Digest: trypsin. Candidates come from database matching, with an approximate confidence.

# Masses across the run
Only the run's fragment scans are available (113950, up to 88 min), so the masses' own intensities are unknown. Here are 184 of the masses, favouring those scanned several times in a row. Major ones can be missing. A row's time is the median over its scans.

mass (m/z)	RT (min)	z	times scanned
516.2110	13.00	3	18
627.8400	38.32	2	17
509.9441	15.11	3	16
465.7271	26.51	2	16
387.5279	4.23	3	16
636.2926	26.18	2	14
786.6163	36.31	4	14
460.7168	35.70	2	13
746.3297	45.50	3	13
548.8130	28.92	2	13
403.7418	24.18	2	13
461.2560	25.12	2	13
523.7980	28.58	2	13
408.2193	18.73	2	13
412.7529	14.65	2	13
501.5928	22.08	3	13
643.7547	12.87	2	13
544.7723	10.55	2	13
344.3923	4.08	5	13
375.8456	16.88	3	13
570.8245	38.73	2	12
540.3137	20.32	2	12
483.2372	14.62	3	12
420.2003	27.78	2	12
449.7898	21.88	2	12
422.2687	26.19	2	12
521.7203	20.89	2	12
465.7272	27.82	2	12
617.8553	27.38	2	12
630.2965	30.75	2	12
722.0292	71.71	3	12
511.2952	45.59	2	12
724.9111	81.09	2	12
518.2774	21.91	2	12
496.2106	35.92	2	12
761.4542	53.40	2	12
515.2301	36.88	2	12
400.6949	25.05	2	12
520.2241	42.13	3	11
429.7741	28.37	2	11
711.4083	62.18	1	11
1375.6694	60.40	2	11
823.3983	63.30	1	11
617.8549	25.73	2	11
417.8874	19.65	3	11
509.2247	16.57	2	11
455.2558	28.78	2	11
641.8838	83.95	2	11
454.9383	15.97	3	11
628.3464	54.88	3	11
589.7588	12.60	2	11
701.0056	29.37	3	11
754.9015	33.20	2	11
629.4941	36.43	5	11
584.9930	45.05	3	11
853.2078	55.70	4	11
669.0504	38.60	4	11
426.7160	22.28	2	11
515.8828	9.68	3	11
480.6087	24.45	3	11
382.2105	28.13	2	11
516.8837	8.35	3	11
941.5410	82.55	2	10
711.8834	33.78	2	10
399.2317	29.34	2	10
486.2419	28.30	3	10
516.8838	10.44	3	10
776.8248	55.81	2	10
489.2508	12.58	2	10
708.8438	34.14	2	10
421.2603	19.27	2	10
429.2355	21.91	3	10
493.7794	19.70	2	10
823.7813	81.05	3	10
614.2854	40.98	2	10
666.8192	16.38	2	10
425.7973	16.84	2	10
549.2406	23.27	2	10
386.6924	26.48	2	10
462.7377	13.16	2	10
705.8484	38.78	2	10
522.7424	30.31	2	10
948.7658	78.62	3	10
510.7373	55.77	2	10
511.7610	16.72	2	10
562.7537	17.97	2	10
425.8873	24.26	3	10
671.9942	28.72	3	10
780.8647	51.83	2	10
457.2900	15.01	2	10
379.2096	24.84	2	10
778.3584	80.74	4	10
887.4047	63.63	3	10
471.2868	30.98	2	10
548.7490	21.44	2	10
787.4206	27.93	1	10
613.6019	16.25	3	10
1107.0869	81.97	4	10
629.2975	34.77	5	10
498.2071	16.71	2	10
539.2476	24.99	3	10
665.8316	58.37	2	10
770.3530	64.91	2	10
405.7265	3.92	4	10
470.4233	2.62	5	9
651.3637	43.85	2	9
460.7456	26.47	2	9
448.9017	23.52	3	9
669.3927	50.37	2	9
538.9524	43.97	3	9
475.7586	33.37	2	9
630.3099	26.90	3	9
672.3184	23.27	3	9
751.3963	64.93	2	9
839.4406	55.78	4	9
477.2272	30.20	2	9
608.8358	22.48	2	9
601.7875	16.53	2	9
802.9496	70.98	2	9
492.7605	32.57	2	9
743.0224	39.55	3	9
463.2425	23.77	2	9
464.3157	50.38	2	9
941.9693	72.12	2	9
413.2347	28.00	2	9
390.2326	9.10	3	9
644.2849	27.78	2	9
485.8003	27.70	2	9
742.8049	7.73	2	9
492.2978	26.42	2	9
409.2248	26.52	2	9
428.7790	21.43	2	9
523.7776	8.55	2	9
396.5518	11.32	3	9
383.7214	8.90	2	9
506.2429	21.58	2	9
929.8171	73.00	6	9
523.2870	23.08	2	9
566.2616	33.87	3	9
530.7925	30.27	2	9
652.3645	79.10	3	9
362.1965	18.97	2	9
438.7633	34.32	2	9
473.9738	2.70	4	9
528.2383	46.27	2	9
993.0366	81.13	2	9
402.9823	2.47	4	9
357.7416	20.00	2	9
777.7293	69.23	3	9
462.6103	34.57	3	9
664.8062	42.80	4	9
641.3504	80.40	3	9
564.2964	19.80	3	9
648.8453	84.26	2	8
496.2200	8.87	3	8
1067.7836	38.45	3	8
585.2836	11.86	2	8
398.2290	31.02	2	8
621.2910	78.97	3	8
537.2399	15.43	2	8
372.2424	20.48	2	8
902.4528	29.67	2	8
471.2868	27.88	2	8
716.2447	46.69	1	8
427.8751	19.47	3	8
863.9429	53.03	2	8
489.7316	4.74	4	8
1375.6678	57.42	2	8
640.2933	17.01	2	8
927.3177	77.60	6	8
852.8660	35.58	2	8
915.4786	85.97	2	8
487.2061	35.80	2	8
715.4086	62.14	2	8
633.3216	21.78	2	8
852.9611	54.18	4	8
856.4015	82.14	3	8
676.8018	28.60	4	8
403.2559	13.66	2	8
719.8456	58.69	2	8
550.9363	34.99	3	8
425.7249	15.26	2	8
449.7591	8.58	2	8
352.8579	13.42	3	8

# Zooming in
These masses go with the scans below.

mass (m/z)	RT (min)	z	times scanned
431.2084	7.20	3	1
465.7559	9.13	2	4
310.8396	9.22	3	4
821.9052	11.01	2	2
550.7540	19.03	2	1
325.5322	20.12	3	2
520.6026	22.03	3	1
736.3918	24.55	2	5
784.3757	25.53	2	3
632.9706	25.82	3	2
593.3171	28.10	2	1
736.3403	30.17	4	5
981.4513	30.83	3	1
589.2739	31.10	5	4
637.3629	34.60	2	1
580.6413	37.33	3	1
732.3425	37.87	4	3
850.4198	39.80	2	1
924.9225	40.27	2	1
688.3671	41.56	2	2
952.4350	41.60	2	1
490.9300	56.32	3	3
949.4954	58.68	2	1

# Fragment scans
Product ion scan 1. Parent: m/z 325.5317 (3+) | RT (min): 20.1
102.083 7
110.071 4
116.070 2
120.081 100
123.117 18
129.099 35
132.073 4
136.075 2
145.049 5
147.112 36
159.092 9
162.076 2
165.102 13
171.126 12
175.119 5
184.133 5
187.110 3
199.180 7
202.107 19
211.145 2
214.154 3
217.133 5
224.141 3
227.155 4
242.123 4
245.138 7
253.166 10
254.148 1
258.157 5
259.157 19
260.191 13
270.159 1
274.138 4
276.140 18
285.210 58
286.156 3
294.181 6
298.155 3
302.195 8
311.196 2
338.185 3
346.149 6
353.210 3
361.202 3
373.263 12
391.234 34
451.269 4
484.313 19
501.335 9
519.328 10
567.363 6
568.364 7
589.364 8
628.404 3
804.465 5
Matched peaks:
- y1 +K, 147.112
- y2 +F, 294.181
- y3 +P, 391.234
- y4 +K, 519.328
- y5^2+ +W, 353.210
- immonium F, 120.081
- immonium W, 159.092
Call: AVVWKPFK
Estimated probability: 99%

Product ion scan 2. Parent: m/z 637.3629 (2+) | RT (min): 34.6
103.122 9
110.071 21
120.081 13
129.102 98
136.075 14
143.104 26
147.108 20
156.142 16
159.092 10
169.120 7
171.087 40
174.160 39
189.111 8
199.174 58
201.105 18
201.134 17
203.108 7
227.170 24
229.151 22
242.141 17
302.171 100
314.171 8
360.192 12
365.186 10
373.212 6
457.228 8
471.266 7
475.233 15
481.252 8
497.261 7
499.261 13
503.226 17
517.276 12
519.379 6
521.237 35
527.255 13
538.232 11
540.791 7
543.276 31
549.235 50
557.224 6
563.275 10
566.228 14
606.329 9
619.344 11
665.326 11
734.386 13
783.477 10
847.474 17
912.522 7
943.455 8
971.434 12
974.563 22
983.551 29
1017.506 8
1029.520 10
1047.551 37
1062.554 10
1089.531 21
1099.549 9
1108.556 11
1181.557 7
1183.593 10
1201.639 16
Matched peaks:
- y3 +M(ox)AK, 365.186
- y5 +QI, 606.329
- y6 +Q, 734.386
- y7 +L, 847.474
- y9 +AE, 1047.551
- y1-H2O, 129.102
- y7-CH4SO, 783.477
- y8-CH4SO, 912.522
- y9-CH4SO, 983.551
Call: LIAELQQIM(ox)AK
Estimated probability: 90%

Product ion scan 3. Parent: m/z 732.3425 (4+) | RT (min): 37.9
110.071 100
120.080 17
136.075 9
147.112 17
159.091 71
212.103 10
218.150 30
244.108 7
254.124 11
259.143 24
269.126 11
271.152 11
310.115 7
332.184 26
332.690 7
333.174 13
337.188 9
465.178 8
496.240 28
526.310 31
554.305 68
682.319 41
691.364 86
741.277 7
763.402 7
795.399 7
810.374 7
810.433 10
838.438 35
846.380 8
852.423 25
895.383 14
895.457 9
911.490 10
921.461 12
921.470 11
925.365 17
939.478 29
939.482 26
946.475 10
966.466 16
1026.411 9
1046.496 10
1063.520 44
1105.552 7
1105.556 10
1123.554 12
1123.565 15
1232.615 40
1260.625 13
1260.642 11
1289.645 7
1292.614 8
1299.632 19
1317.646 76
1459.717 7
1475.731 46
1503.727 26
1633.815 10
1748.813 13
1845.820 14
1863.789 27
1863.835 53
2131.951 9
Matched peaks:
- y1 +K, 147.112
- y2 +A, 218.150
- y3 +D, 333.174
- y4 +Y, 496.240
- y5 +W, 682.319
- y6 +L, 795.399
- y7 +G, 852.423
- y8 +N, 966.466
- y9 +P, 1063.520
- b2 +NR, 271.152
- b5 +PSV, 554.305
- b6 +H, 691.364
- b7 +F, 838.438
- b8 +T, 939.478
- b10 +PS, 1123.565
- b11 +H, 1260.625
- b12 +G, 1317.646
- b13 +W, 1503.727
- b15 +MN, 1748.813
- b16 +D, 1863.835
- b19 +PNG, 2131.951
- y9-NH3, 1046.496
- b2-NH3, 254.124
- b8-H2O, 921.470
- b10-H2O, 1105.556
- b12-H2O, 1299.632
- b16-H2O, 1845.820
- a5, 526.310
- a7, 810.433
- a8, 911.490
- a12, 1289.645
- a13, 1475.731
- int. PN, 212.103
- int. GW, 244.108
- int. PNG, 269.126
- int. WYD, 465.178
- immonium H, 110.071
- immonium F, 120.080
- immonium Y, 136.075
- immonium W, 159.091
Call: NRPSVHFTPSHGWMNDPNGLWYDAK
Estimated probability: 98%

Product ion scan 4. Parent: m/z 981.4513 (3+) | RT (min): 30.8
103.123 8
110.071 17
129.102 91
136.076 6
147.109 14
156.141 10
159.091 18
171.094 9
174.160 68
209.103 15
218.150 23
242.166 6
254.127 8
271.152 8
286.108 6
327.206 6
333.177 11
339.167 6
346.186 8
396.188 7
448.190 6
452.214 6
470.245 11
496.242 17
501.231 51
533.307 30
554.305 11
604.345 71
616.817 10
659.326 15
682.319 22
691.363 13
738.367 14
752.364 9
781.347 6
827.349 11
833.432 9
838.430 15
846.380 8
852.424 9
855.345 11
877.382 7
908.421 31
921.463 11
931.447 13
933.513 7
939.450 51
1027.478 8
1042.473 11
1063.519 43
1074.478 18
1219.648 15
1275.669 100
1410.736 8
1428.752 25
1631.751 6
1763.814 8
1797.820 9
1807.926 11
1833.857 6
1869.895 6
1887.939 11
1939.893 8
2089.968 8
Relative to scan 3, the neutral mass is about 15.99 Da heavier. Recurring here: that scan's b6, b7, y2, y3, y4, y5, y7 and y9.
Matched peaks:
- y2 +AK, 218.150
- y3 +D, 333.177
- y4 +Y, 496.242
- y5 +W, 682.319
- y7 +GL, 852.424
- y9 +PN, 1063.519
- b2 +NR, 271.152
- b5 +PSV, 554.305
- b6 +H, 691.363
- b6^2+, 346.186
- b7 +F, 838.430
- b8^2+ +T, 470.245
- b12^2+, 659.326
- b13^2+ +W, 752.364
- b19^2+, 1074.478
- y1-H2O, 129.102
- b2-NH3, 254.127
- b8-H2O, 921.463
- immonium H, 110.071
- immonium Y, 136.076
- immonium W, 159.091
Call: NRPSVHFTPSHGWM(ox)NDPNGLWYDAK
Estimated probability: 98%

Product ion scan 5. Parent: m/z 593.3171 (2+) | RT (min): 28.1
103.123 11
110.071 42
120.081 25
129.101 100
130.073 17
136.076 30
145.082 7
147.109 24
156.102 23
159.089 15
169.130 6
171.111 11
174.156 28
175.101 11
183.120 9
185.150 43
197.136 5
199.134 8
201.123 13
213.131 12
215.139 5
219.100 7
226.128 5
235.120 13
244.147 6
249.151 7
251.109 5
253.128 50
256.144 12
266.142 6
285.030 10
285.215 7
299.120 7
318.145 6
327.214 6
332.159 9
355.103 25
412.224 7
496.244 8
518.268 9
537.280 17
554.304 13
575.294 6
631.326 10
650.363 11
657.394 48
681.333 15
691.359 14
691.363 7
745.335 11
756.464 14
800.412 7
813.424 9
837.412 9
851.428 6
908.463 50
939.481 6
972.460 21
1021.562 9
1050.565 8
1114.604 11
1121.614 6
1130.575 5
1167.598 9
Matched peaks:
- y2 +PH, 253.128
- y5 +GNI, 537.280
- y6 +I, 650.363
- y7 +Y, 813.424
- b2 +VT, 201.123
- y2-H2O, 235.120
- b5-H2O, 518.268
- immonium H, 110.071
- immonium Y, 136.076
Call: VTTAYIGNIPH
Estimated probability: 85%
Also possible: something unlisted, probability 15%

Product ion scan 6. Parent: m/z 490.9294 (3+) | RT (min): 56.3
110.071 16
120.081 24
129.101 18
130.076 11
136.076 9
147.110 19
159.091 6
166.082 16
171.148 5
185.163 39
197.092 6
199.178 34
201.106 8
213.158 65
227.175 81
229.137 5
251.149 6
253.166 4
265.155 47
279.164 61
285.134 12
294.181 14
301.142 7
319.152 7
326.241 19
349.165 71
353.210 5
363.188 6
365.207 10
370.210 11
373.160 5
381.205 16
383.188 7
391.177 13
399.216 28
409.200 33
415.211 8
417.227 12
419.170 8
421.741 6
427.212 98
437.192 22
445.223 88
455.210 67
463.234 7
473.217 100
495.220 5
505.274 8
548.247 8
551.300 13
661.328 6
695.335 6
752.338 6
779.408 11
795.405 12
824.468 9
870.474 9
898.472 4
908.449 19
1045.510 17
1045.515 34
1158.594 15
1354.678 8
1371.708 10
Matched peaks:
- y2 +FK, 294.181
- y4 +WA, 551.300
- y6 +LD, 779.408
- y7 +E, 908.449
- y8 +H, 1045.510
- y9 +L, 1158.594
- y11 +NV, 1371.708
- y1-H2O, 129.101
- y6-H2O^2+, 381.205
- y11-NH3, 1354.678
- b2-NH3, 197.092
- immonium H, 110.071
- immonium F, 120.081
- immonium W, 159.091
Call: VNVLHELDWAFK
Estimated probability: 90%

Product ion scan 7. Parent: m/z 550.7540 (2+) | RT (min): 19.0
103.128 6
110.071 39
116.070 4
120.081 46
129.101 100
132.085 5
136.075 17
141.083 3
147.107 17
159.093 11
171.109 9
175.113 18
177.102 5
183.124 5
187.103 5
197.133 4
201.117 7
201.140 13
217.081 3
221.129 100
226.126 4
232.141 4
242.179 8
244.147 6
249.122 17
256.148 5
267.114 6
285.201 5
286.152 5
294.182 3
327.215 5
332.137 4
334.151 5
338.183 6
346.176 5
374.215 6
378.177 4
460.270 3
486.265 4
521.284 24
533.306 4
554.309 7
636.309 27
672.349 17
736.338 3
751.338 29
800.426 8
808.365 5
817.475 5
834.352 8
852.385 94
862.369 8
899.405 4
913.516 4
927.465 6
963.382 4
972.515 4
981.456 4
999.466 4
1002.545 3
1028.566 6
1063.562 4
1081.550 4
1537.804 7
Matched peaks:
- y3 +AQR, 374.215
- y4 +F, 521.284
- y5 +D, 636.309
- y6 +D, 751.338
- y7 +T, 852.385
- y8 +F, 999.466
- b2 +TF, 249.122
- y2-NH3, 286.152
- a2, 221.129
- int. TD, 217.081
- immonium F, 120.081
Call: TFTDDFAQR
Estimated probability: 99%

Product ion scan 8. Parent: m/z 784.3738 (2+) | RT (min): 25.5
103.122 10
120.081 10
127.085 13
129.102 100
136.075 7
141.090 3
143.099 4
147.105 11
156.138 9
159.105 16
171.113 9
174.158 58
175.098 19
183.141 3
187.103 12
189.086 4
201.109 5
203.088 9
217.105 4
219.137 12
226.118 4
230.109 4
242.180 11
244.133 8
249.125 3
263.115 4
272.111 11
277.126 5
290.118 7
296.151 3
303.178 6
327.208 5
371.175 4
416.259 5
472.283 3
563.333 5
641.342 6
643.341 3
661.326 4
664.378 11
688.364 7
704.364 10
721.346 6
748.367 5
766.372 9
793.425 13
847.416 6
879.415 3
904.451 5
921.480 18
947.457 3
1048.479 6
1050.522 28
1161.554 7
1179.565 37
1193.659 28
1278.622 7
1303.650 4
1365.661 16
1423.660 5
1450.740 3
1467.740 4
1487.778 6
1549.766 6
Matched peaks:
- y2 +QR, 303.178
- y3 +I, 416.259
- y4 +F, 563.333
- y5 +T, 664.378
- y6 +E, 793.425
- y7 +Q, 921.480
- y8 +E, 1050.522
- y9 +E, 1179.565
- y10 +V, 1278.622
- y11 +S, 1365.661
- b2 +AM, 203.088
- b3 +S, 290.118
- y7-NH3, 904.451
- y9-H2O, 1161.554
- b3-H2O, 272.111
- b4-H2O, 371.175
- immonium F, 120.081
Call: AMSVEEQETFIQR
Estimated probability: 99%

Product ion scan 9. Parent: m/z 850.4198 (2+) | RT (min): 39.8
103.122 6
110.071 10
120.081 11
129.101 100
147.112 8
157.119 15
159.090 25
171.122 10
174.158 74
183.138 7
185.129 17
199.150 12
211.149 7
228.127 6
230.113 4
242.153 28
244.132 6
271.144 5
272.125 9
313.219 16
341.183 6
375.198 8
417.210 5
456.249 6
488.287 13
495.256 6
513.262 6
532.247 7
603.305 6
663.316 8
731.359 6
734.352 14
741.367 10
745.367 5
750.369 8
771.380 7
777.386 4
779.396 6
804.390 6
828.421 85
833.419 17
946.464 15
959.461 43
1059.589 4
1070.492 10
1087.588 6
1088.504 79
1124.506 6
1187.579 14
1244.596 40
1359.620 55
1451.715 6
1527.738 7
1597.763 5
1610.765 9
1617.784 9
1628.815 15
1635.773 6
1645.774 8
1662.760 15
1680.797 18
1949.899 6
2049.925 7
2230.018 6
Matched peaks:
- y3 +AER, 375.198
- y4 +I, 488.287
- y5 +D, 603.305
- y6 +Q, 731.359
- y7 +P, 828.421
- y8 +M, 959.461
- y9 +E, 1088.504
- y10 +V, 1187.579
- y11 +G, 1244.596
- y12 +D, 1359.620
- b2 +LA, 185.129
- b3 +G, 242.153
- b5 +VD, 456.249
- b6 +G, 513.262
- b8 +VE, 741.367
- y9-H2O, 1070.492
- b6-H2O, 495.256
- int. GVD, 272.125
Call: LAGVDGVEMPQDIAER
Estimated probability: 99%

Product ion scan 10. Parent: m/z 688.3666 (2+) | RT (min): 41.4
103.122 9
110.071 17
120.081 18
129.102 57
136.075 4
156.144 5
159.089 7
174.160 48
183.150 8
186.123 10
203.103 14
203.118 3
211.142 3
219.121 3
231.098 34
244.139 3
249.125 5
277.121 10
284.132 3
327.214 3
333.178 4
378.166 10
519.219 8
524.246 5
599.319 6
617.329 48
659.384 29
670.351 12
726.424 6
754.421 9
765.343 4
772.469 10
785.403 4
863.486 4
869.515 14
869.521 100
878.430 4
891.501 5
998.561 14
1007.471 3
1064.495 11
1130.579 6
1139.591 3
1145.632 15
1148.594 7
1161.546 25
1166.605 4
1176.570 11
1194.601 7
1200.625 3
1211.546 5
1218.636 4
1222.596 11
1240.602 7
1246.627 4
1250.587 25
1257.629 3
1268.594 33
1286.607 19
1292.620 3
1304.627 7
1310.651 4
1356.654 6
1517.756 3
Matched peaks:
- y7, 659.384
- y8 +I, 772.469
- y9 +P, 869.521
- y10 +E, 998.561
- y11 +F, 1145.632
- b2 +TE, 231.098
- b3 +F, 378.166
- b11, 1130.579
- a2, 203.103
- immonium F, 120.081
Call: TEFEPIGGVISAR
Estimated probability: 99%

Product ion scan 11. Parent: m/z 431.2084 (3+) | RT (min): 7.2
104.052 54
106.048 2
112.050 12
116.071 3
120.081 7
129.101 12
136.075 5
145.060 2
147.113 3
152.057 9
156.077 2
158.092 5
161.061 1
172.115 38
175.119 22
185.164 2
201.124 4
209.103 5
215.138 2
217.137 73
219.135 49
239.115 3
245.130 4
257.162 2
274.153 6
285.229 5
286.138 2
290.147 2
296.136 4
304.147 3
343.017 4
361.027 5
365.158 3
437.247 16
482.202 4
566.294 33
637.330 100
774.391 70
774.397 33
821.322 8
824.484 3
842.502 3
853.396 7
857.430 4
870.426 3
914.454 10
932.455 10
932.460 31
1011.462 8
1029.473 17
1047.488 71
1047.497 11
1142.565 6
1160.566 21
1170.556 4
Matched peaks:
- y1 +R, 175.119
- y3 +YV, 437.247
- y4 +E, 566.294
- y5 +A, 637.330
- y6 +H, 774.391
- y8 +GT, 932.460
- y9 +D, 1047.488
- y10 +I, 1160.566
- b2 +MI, 245.130
- y1-NH3, 158.092
- y2-NH3, 257.162
- y7-H2O, 857.430
- y8-H2O, 914.454
- y9-H2O, 1029.473
- y10-H2O, 1142.565
- a2, 217.137
- int. HA, 209.103
- int. TH, 239.115
- int. IDG, 286.138
- int. GTH, 296.136
- immonium M, 104.052
- immonium Y, 136.075
Call: MIDGTHAEYVR
Estimated probability: 99%

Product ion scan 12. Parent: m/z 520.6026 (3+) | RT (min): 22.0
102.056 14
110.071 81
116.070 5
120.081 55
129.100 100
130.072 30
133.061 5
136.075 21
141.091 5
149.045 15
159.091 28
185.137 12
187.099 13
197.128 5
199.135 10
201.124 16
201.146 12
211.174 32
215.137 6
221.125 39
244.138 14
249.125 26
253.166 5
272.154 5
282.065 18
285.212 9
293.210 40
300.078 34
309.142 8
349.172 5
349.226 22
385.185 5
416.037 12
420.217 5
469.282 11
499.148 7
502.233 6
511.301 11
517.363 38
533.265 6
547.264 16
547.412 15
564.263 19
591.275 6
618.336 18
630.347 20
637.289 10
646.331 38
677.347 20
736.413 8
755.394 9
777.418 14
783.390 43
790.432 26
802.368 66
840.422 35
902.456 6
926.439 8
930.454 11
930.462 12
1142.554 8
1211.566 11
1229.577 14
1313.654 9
Matched peaks:
- y6, 630.347
- y7 +F, 777.418
- b4, 547.264
- b5 +V, 646.331
- b6 +H, 783.390
- b7 +F, 930.454
- b9 +PD, 1142.554
- b10 +S, 1229.577
- y2-NH3, 201.124
- b10-H2O, 1211.566
- a5, 618.336
- a6, 755.394
- immonium E, 102.056
- immonium H, 110.071
- immonium F, 120.081
Call: RFENVHFPDSLAK
Estimated probability: 99%

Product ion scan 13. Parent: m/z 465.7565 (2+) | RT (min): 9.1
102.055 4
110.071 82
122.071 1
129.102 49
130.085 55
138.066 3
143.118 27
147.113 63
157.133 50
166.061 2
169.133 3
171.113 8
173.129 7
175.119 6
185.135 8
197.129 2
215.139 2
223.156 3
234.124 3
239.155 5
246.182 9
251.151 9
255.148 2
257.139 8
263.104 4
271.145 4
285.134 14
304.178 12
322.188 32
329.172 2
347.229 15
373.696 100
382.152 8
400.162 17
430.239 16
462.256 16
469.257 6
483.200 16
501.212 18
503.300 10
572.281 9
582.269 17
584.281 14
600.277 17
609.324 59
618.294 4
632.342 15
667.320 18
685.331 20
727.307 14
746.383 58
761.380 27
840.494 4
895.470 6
Matched peaks:
- y1 +K, 147.113
- y2 +V, 246.182
- y3 +T, 347.229
- y4 +D, 462.256
- y5 +F, 609.324
- y6 +H, 746.383
- y6^2+, 373.696
- y7^2+ +L, 430.239
- b3 +ALH, 322.188
- b4 +F, 469.257
- b5 +D, 584.281
- b6 +T, 685.331
- y1-H2O, 129.102
- y1-NH3, 130.085
- b3-H2O, 304.178
- b6-H2O, 667.320
- a2, 157.133
- int. LH-CO, 223.156
- int. LH, 251.151
- int. HF-CO, 257.139
- int. FD, 263.104
- int. HF, 285.134
- int. HFD, 400.162
- int. HFDT, 501.212
- immonium H, 110.071
Call: ALHFDTVK
Estimated probability: 99%

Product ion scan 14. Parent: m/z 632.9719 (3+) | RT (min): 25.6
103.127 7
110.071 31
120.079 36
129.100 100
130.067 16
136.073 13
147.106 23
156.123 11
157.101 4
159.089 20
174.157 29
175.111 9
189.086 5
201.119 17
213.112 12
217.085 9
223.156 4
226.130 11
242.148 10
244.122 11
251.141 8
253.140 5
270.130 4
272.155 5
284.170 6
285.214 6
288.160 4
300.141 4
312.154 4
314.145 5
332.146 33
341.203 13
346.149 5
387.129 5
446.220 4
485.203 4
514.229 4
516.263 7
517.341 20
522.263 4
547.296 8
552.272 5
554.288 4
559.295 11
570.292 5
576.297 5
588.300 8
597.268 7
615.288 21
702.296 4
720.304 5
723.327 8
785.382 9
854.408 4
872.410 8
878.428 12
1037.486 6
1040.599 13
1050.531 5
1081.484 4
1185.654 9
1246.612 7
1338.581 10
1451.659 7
Matched peaks:
- y2 +HK, 284.170
- y4 +DD, 514.229
- y7 +GIT, 785.382
- y8 +S, 872.410
- b8, 878.428
- y5-H2O, 597.268
- y8-H2O, 854.408
- immonium H, 110.071
- immonium F, 120.079
Call: KIFTSDADFSGITDDHK
Estimated probability: 85%
Also possible: something unlisted, probability 15%

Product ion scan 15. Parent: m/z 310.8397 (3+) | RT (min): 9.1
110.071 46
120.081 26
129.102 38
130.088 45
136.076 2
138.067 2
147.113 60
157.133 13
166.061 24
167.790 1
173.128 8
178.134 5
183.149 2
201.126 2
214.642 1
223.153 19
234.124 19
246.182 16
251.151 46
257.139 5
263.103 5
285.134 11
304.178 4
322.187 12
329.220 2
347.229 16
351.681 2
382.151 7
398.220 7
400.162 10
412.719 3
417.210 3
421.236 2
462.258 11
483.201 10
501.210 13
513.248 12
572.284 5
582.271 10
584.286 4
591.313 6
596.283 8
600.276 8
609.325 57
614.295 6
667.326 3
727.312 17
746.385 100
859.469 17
Same neutral mass as scan 13, at another charge and at about the same time. The peaks in common include that scan's b3, b5, y1, y2, y3, y4, y5 and y6.
Matched peaks:
- y1 +K, 147.113
- y2 +V, 246.182
- y3 +T, 347.229
- y4 +D, 462.258
- y5 +F, 609.325
- y6 +H, 746.385
- y7 +L, 859.469
- b3 +ALH, 322.187
- b5 +FD, 584.286
- y1-H2O, 129.102
- y1-NH3, 130.088
- y3-H2O, 329.220
- y5-H2O, 591.313
- y7-H2O^2+, 421.236
- b3-H2O, 304.178
- b6-H2O, 667.326
- a2, 157.133
- int. TV-CO, 173.128
- int. TV, 201.126
- int. LH, 251.151
- int. HF-CO, 257.139
- int. FD, 263.103
- int. HF, 285.134
- int. LHF, 398.220
- int. HFD, 400.162
- int. HFDT, 501.210
- int. LHFD, 513.248
- immonium H, 110.071
- immonium F, 120.081
Call: ALHFDTVK
Estimated probability: 99%

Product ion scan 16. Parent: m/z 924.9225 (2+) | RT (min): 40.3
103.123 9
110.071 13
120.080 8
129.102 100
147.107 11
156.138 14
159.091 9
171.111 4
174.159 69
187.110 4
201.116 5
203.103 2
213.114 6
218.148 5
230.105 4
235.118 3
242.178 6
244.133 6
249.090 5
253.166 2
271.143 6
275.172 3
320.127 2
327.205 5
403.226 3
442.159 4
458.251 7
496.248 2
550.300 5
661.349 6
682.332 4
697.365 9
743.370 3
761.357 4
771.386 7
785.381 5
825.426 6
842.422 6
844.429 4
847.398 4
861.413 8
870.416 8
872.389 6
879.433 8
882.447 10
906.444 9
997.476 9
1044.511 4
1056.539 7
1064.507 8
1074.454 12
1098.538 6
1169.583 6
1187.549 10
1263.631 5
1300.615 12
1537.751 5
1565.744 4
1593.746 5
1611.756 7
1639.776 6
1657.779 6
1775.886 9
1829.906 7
Matched peaks:
- y7, 872.389
- y9 +SD, 1074.454
- y11 +LI, 1300.615
- b2 +M(ox)T, 249.090
- b3 +A, 320.127
- immonium F, 120.080
Call: M(ox)TAEVLISDSYGENFR isolated at M+1
Estimated probability: 45%
Also possible: something unlisted, probability 55%

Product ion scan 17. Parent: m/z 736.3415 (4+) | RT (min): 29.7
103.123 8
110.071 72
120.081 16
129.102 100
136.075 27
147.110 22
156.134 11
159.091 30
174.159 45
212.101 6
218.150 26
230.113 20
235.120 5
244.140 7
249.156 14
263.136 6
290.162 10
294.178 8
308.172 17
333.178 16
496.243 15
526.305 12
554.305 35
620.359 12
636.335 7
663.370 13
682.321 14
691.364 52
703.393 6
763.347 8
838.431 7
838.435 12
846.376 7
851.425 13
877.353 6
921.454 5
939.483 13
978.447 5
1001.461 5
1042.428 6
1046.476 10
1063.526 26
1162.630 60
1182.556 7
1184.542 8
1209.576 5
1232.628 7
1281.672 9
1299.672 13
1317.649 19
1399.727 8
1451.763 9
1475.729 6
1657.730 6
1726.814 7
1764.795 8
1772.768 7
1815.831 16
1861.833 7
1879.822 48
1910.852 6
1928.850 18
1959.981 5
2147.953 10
The same neutral mass as scan 4, in a different charge state. The peaks in common include scan 4's b5, b6, b7, y2, y3, y4, y5 and y9.
Matched peaks:
- y1 +K, 147.110
- y2 +A, 218.150
- y3 +D, 333.178
- y4 +Y, 496.243
- y5 +W, 682.321
- y9, 1063.526
- b5, 554.305
- b6 +H, 691.364
- b7 +F, 838.431
- b8 +T, 939.483
- b12, 1317.649
- b15 +WM(ox)N, 1764.795
- b16 +D, 1879.822
- b19 +PNG, 2147.953
- y1-H2O, 129.102
- b16-CH4SO, 1815.831
- b16-H2O, 1861.833
- a6, 663.370
- int. PN, 212.101
- immonium H, 110.071
- immonium F, 120.081
- immonium Y, 136.075
- immonium W, 159.091
Call: NRPSVHFTPSHGWM(ox)NDPNGLWYDAK
Estimated probability: 85%
Also possible: NRPSVHFTPSHGW(ox)MNDPNGLWYDAK, probability 10%
Localization is not certain.

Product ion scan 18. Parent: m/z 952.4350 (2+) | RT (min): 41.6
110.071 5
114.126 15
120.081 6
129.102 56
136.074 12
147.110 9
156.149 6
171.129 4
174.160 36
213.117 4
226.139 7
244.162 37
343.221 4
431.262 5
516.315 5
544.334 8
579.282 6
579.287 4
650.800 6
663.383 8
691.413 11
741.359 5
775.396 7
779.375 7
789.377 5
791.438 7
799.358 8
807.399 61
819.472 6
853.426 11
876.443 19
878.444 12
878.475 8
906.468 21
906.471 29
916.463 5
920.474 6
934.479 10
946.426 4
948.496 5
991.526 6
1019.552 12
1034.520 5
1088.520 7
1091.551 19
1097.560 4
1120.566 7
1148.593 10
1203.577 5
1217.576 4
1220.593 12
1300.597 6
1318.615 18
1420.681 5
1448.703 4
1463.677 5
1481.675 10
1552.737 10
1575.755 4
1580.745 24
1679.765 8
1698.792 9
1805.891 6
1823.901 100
Matched peaks:
- y7, 799.358
- b11, 1203.577
- b12 +D, 1318.615
- b13 +Y, 1481.675
- b8-H2O, 807.399
- b12-H2O, 1300.597
- b13-H2O, 1463.677
- b15-H2O, 1679.765
- a3, 244.162
- immonium Y, 136.074
Call: ASLGYAYVNYTDYESGK isolated at M+3
Estimated probability: 45%
Also possible: KSSMMSTSSTSFSNFFK, probability 10%; something unlisted, probability 45%
Another sequence also explains some of the peaks.

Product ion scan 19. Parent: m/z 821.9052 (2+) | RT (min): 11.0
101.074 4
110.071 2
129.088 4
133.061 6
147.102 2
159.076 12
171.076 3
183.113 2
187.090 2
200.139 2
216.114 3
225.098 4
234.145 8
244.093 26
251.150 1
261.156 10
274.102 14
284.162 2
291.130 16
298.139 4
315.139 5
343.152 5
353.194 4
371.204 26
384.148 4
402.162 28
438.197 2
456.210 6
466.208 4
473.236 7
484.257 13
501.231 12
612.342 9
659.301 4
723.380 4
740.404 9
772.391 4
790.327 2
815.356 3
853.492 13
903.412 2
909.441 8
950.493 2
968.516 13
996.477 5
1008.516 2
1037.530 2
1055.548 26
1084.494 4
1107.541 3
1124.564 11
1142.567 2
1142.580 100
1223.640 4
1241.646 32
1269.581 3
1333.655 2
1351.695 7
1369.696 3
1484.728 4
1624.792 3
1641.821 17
Matched peaks:
- y2 +SK, 234.145
- y3 +H, 371.204
- y5 +QI, 612.342
- y6 +Q, 740.404
- y7 +L, 853.492
- y8 +D, 968.516
- y9 +S, 1055.548
- y10 +S, 1142.580
- y11 +V, 1241.646
- y12 +Q, 1369.696
- y13 +D, 1484.728
- b2 +SA, 159.076
- b3 +D, 274.102
- b4 +Q, 402.162
- b5 +V, 501.231
- b8 +SSD, 790.327
- b9 +L, 903.412
- y3-H2O, 353.194
- y6-NH3, 723.380
- y9-H2O, 1037.530
- y10-H2O, 1124.564
- y11-H2O, 1223.640
- y12-H2O, 1351.695
- b4-H2O, 384.148
- a5, 473.236
- int. HS, 225.098
- int. DQ, 244.093
- int. IH, 251.150
- immonium H, 110.071
Call: SADQVSSDLQQIHSK
Estimated probability: 99%

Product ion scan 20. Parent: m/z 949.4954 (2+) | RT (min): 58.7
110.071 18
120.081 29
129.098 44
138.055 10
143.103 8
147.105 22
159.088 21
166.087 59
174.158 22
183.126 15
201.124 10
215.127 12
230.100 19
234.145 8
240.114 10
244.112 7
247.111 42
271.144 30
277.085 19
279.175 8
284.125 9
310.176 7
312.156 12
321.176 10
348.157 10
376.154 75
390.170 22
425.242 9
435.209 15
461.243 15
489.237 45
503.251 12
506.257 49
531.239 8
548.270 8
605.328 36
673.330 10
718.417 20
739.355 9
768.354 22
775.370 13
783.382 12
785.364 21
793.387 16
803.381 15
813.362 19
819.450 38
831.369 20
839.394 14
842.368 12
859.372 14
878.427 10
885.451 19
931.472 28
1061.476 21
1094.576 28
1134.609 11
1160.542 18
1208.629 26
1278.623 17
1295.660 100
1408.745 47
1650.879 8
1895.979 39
Matched peaks:
- y2 +SK, 234.145
- y3 +S, 321.176
- y5 +AN, 506.257
- y6 +V, 605.328
- y7 +L, 718.417
- y8 +T, 819.450
- y10 +FQ, 1094.576
- y11 +N, 1208.629
- y12 +S, 1295.660
- y13 +L, 1408.745
- y15 +EL, 1650.879
- b2 +VM(ox), 247.111
- b3 +E, 376.154
- b4 +L, 489.237
- y12-NH3, 1278.623
- b3-CH4SO, 312.156
- b4-CH4SO, 425.242
- a3, 348.157
- a4, 461.243
- int. LS, 201.124
- int. M(ox)E, 277.085
- int. M(ox)EL, 390.170
- int. M(ox)ELL, 503.251
- immonium F, 120.081
Call: VM(ox)ELLSNFQTLVANSSK isolated at M+1
Estimated probability: 99%

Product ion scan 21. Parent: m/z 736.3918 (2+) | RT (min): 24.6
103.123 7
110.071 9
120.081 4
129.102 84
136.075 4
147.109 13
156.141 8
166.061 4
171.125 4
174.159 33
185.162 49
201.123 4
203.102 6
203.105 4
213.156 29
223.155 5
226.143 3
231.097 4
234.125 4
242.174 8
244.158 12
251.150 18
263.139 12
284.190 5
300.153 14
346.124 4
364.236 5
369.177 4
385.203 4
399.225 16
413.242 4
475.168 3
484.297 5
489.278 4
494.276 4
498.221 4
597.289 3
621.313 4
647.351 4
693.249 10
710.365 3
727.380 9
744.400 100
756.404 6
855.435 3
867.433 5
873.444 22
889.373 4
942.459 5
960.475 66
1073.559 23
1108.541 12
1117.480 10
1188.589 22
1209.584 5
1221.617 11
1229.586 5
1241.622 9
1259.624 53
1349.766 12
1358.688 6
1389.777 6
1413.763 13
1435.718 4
Matched peaks:
- y4, 489.278
- y6 +SA, 647.351
- y7 +P, 744.400
- y8 +E, 873.444
- y9 +S, 960.475
- y10 +L, 1073.559
- y11 +D, 1188.589
- y12 +A, 1259.624
- b4, 399.225
- y8-H2O, 855.435
- y9-H2O, 942.459
- y12-H2O, 1241.622
- y12-H2O^2+, 621.313
- precursor-H2O^2+, 727.380
- int. LS, 201.123
- int. IADL, 413.242
Call: VIADLSEPSASINR
Estimated probability: 99%

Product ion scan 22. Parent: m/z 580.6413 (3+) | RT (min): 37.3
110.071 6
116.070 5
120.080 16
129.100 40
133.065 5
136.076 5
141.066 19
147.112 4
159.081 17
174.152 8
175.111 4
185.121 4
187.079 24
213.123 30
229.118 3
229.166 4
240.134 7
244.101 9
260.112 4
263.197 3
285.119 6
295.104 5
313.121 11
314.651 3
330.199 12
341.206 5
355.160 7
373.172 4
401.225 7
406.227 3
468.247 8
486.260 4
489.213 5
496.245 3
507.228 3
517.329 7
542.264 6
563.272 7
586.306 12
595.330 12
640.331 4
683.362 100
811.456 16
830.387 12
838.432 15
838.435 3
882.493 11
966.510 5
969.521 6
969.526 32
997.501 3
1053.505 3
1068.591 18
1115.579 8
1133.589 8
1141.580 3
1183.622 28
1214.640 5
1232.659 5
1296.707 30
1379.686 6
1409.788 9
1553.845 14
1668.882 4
Matched peaks:
- y5, 586.306
- y6 +P, 683.362
- y7 +K, 811.456
- y7^2+, 406.227
- y8 +A, 882.493
- y9 +S, 969.526
- y10 +V, 1068.591
- y11 +D, 1183.622
- y12 +L, 1296.707
- y13 +I, 1409.788
- y15 +GS, 1553.845
- y16 +D, 1668.882
- int. LD, 229.118
- int. DGSI, 373.172
Call: ADGSILDVSAKPPAGWR
Estimated probability: 99%

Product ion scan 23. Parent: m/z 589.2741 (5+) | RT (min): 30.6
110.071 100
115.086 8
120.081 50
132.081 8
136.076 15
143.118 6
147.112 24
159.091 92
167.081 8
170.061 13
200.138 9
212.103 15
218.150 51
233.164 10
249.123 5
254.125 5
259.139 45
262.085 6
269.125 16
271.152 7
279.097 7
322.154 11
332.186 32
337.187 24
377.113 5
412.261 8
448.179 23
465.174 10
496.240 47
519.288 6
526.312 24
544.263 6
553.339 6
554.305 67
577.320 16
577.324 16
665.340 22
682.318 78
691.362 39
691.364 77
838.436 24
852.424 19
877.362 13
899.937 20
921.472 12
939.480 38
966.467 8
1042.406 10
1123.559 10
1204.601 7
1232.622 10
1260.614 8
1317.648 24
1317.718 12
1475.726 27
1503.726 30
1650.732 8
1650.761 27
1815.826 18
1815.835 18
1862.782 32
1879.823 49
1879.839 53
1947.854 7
Same neutral mass as scan 4, in a different charge state and at about the same time. Recurring here: scan 4's b2, b5, b6, b7, y2, y4, y5 and y7.
Matched peaks:
- y1 +K, 147.112
- y2 +A, 218.150
- y4 +YD, 496.240
- y5 +W, 682.318
- y7 +GL, 852.424
- y8 +N, 966.467
- b2 +NR, 271.152
- b5 +PSV, 554.305
- b6 +H, 691.364
- b7 +F, 838.436
- b8 +T, 939.480
- b10 +PS, 1123.559
- b11 +H, 1260.614
- b12 +G, 1317.648
- b13 +W, 1503.726
- b14 +M(ox), 1650.761
- b16 +ND, 1879.823
- y2-H2O, 200.138
- b2-NH3, 254.125
- b8-H2O, 921.472
- b16-CH4SO, 1815.826
- a5, 526.312
- a11, 1232.622
- a13, 1475.726
- int. PN, 212.103
- int. FT, 249.123
- int. M(ox)N, 262.085
- int. PNG, 269.125
- int. YD, 279.097
- int. PSH, 322.154
- int. M(ox)ND, 377.113
- int. WYD, 465.174
- immonium H, 110.071
- immonium F, 120.081
- immonium Y, 136.076
- immonium W, 159.091
Call: NRPSVHFTPSHGWM(ox)NDPNGLWYDAK
Estimated probability: 95%

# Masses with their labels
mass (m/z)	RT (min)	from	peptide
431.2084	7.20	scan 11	MIDGTHAEYVR
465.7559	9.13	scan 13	ALHFDTVK
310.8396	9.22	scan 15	ALHFDTVK
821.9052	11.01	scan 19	SADQVSSDLQQIHSK
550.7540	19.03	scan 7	TFTDDFAQR
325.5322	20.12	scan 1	AVVWKPFK
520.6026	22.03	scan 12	RFENVHFPDSLAK
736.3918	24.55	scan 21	VIADLSEPSASINR
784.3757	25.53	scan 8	AMSVEEQETFIQR
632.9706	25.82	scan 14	KIFTSDADFSGITDDHK
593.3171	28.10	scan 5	VTTAYIGNIPH
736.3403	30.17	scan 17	NRPSVHFTPSHGWM(ox)NDPNGLWYDAK (site uncertain)
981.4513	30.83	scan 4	NRPSVHFTPSHGWM(ox)NDPNGLWYDAK
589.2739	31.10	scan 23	NRPSVHFTPSHGWM(ox)NDPNGLWYDAK
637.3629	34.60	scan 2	LIAELQQIM(ox)AK
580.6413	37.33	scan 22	ADGSILDVSAKPPAGWR
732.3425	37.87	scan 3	NRPSVHFTPSHGWMNDPNGLWYDAK
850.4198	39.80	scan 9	LAGVDGVEMPQDIAER
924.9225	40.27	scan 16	M(ox)TAEVLISDSYGENFR isolated at M+1 (only a guess)
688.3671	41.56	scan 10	TEFEPIGGVISAR
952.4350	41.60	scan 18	ASLGYAYVNYTDYESGK isolated at M+3 (only a guess)
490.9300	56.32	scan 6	VNVLHELDWAFK
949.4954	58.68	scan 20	VM(ox)ELLSNFQTLVANSSK isolated at M+1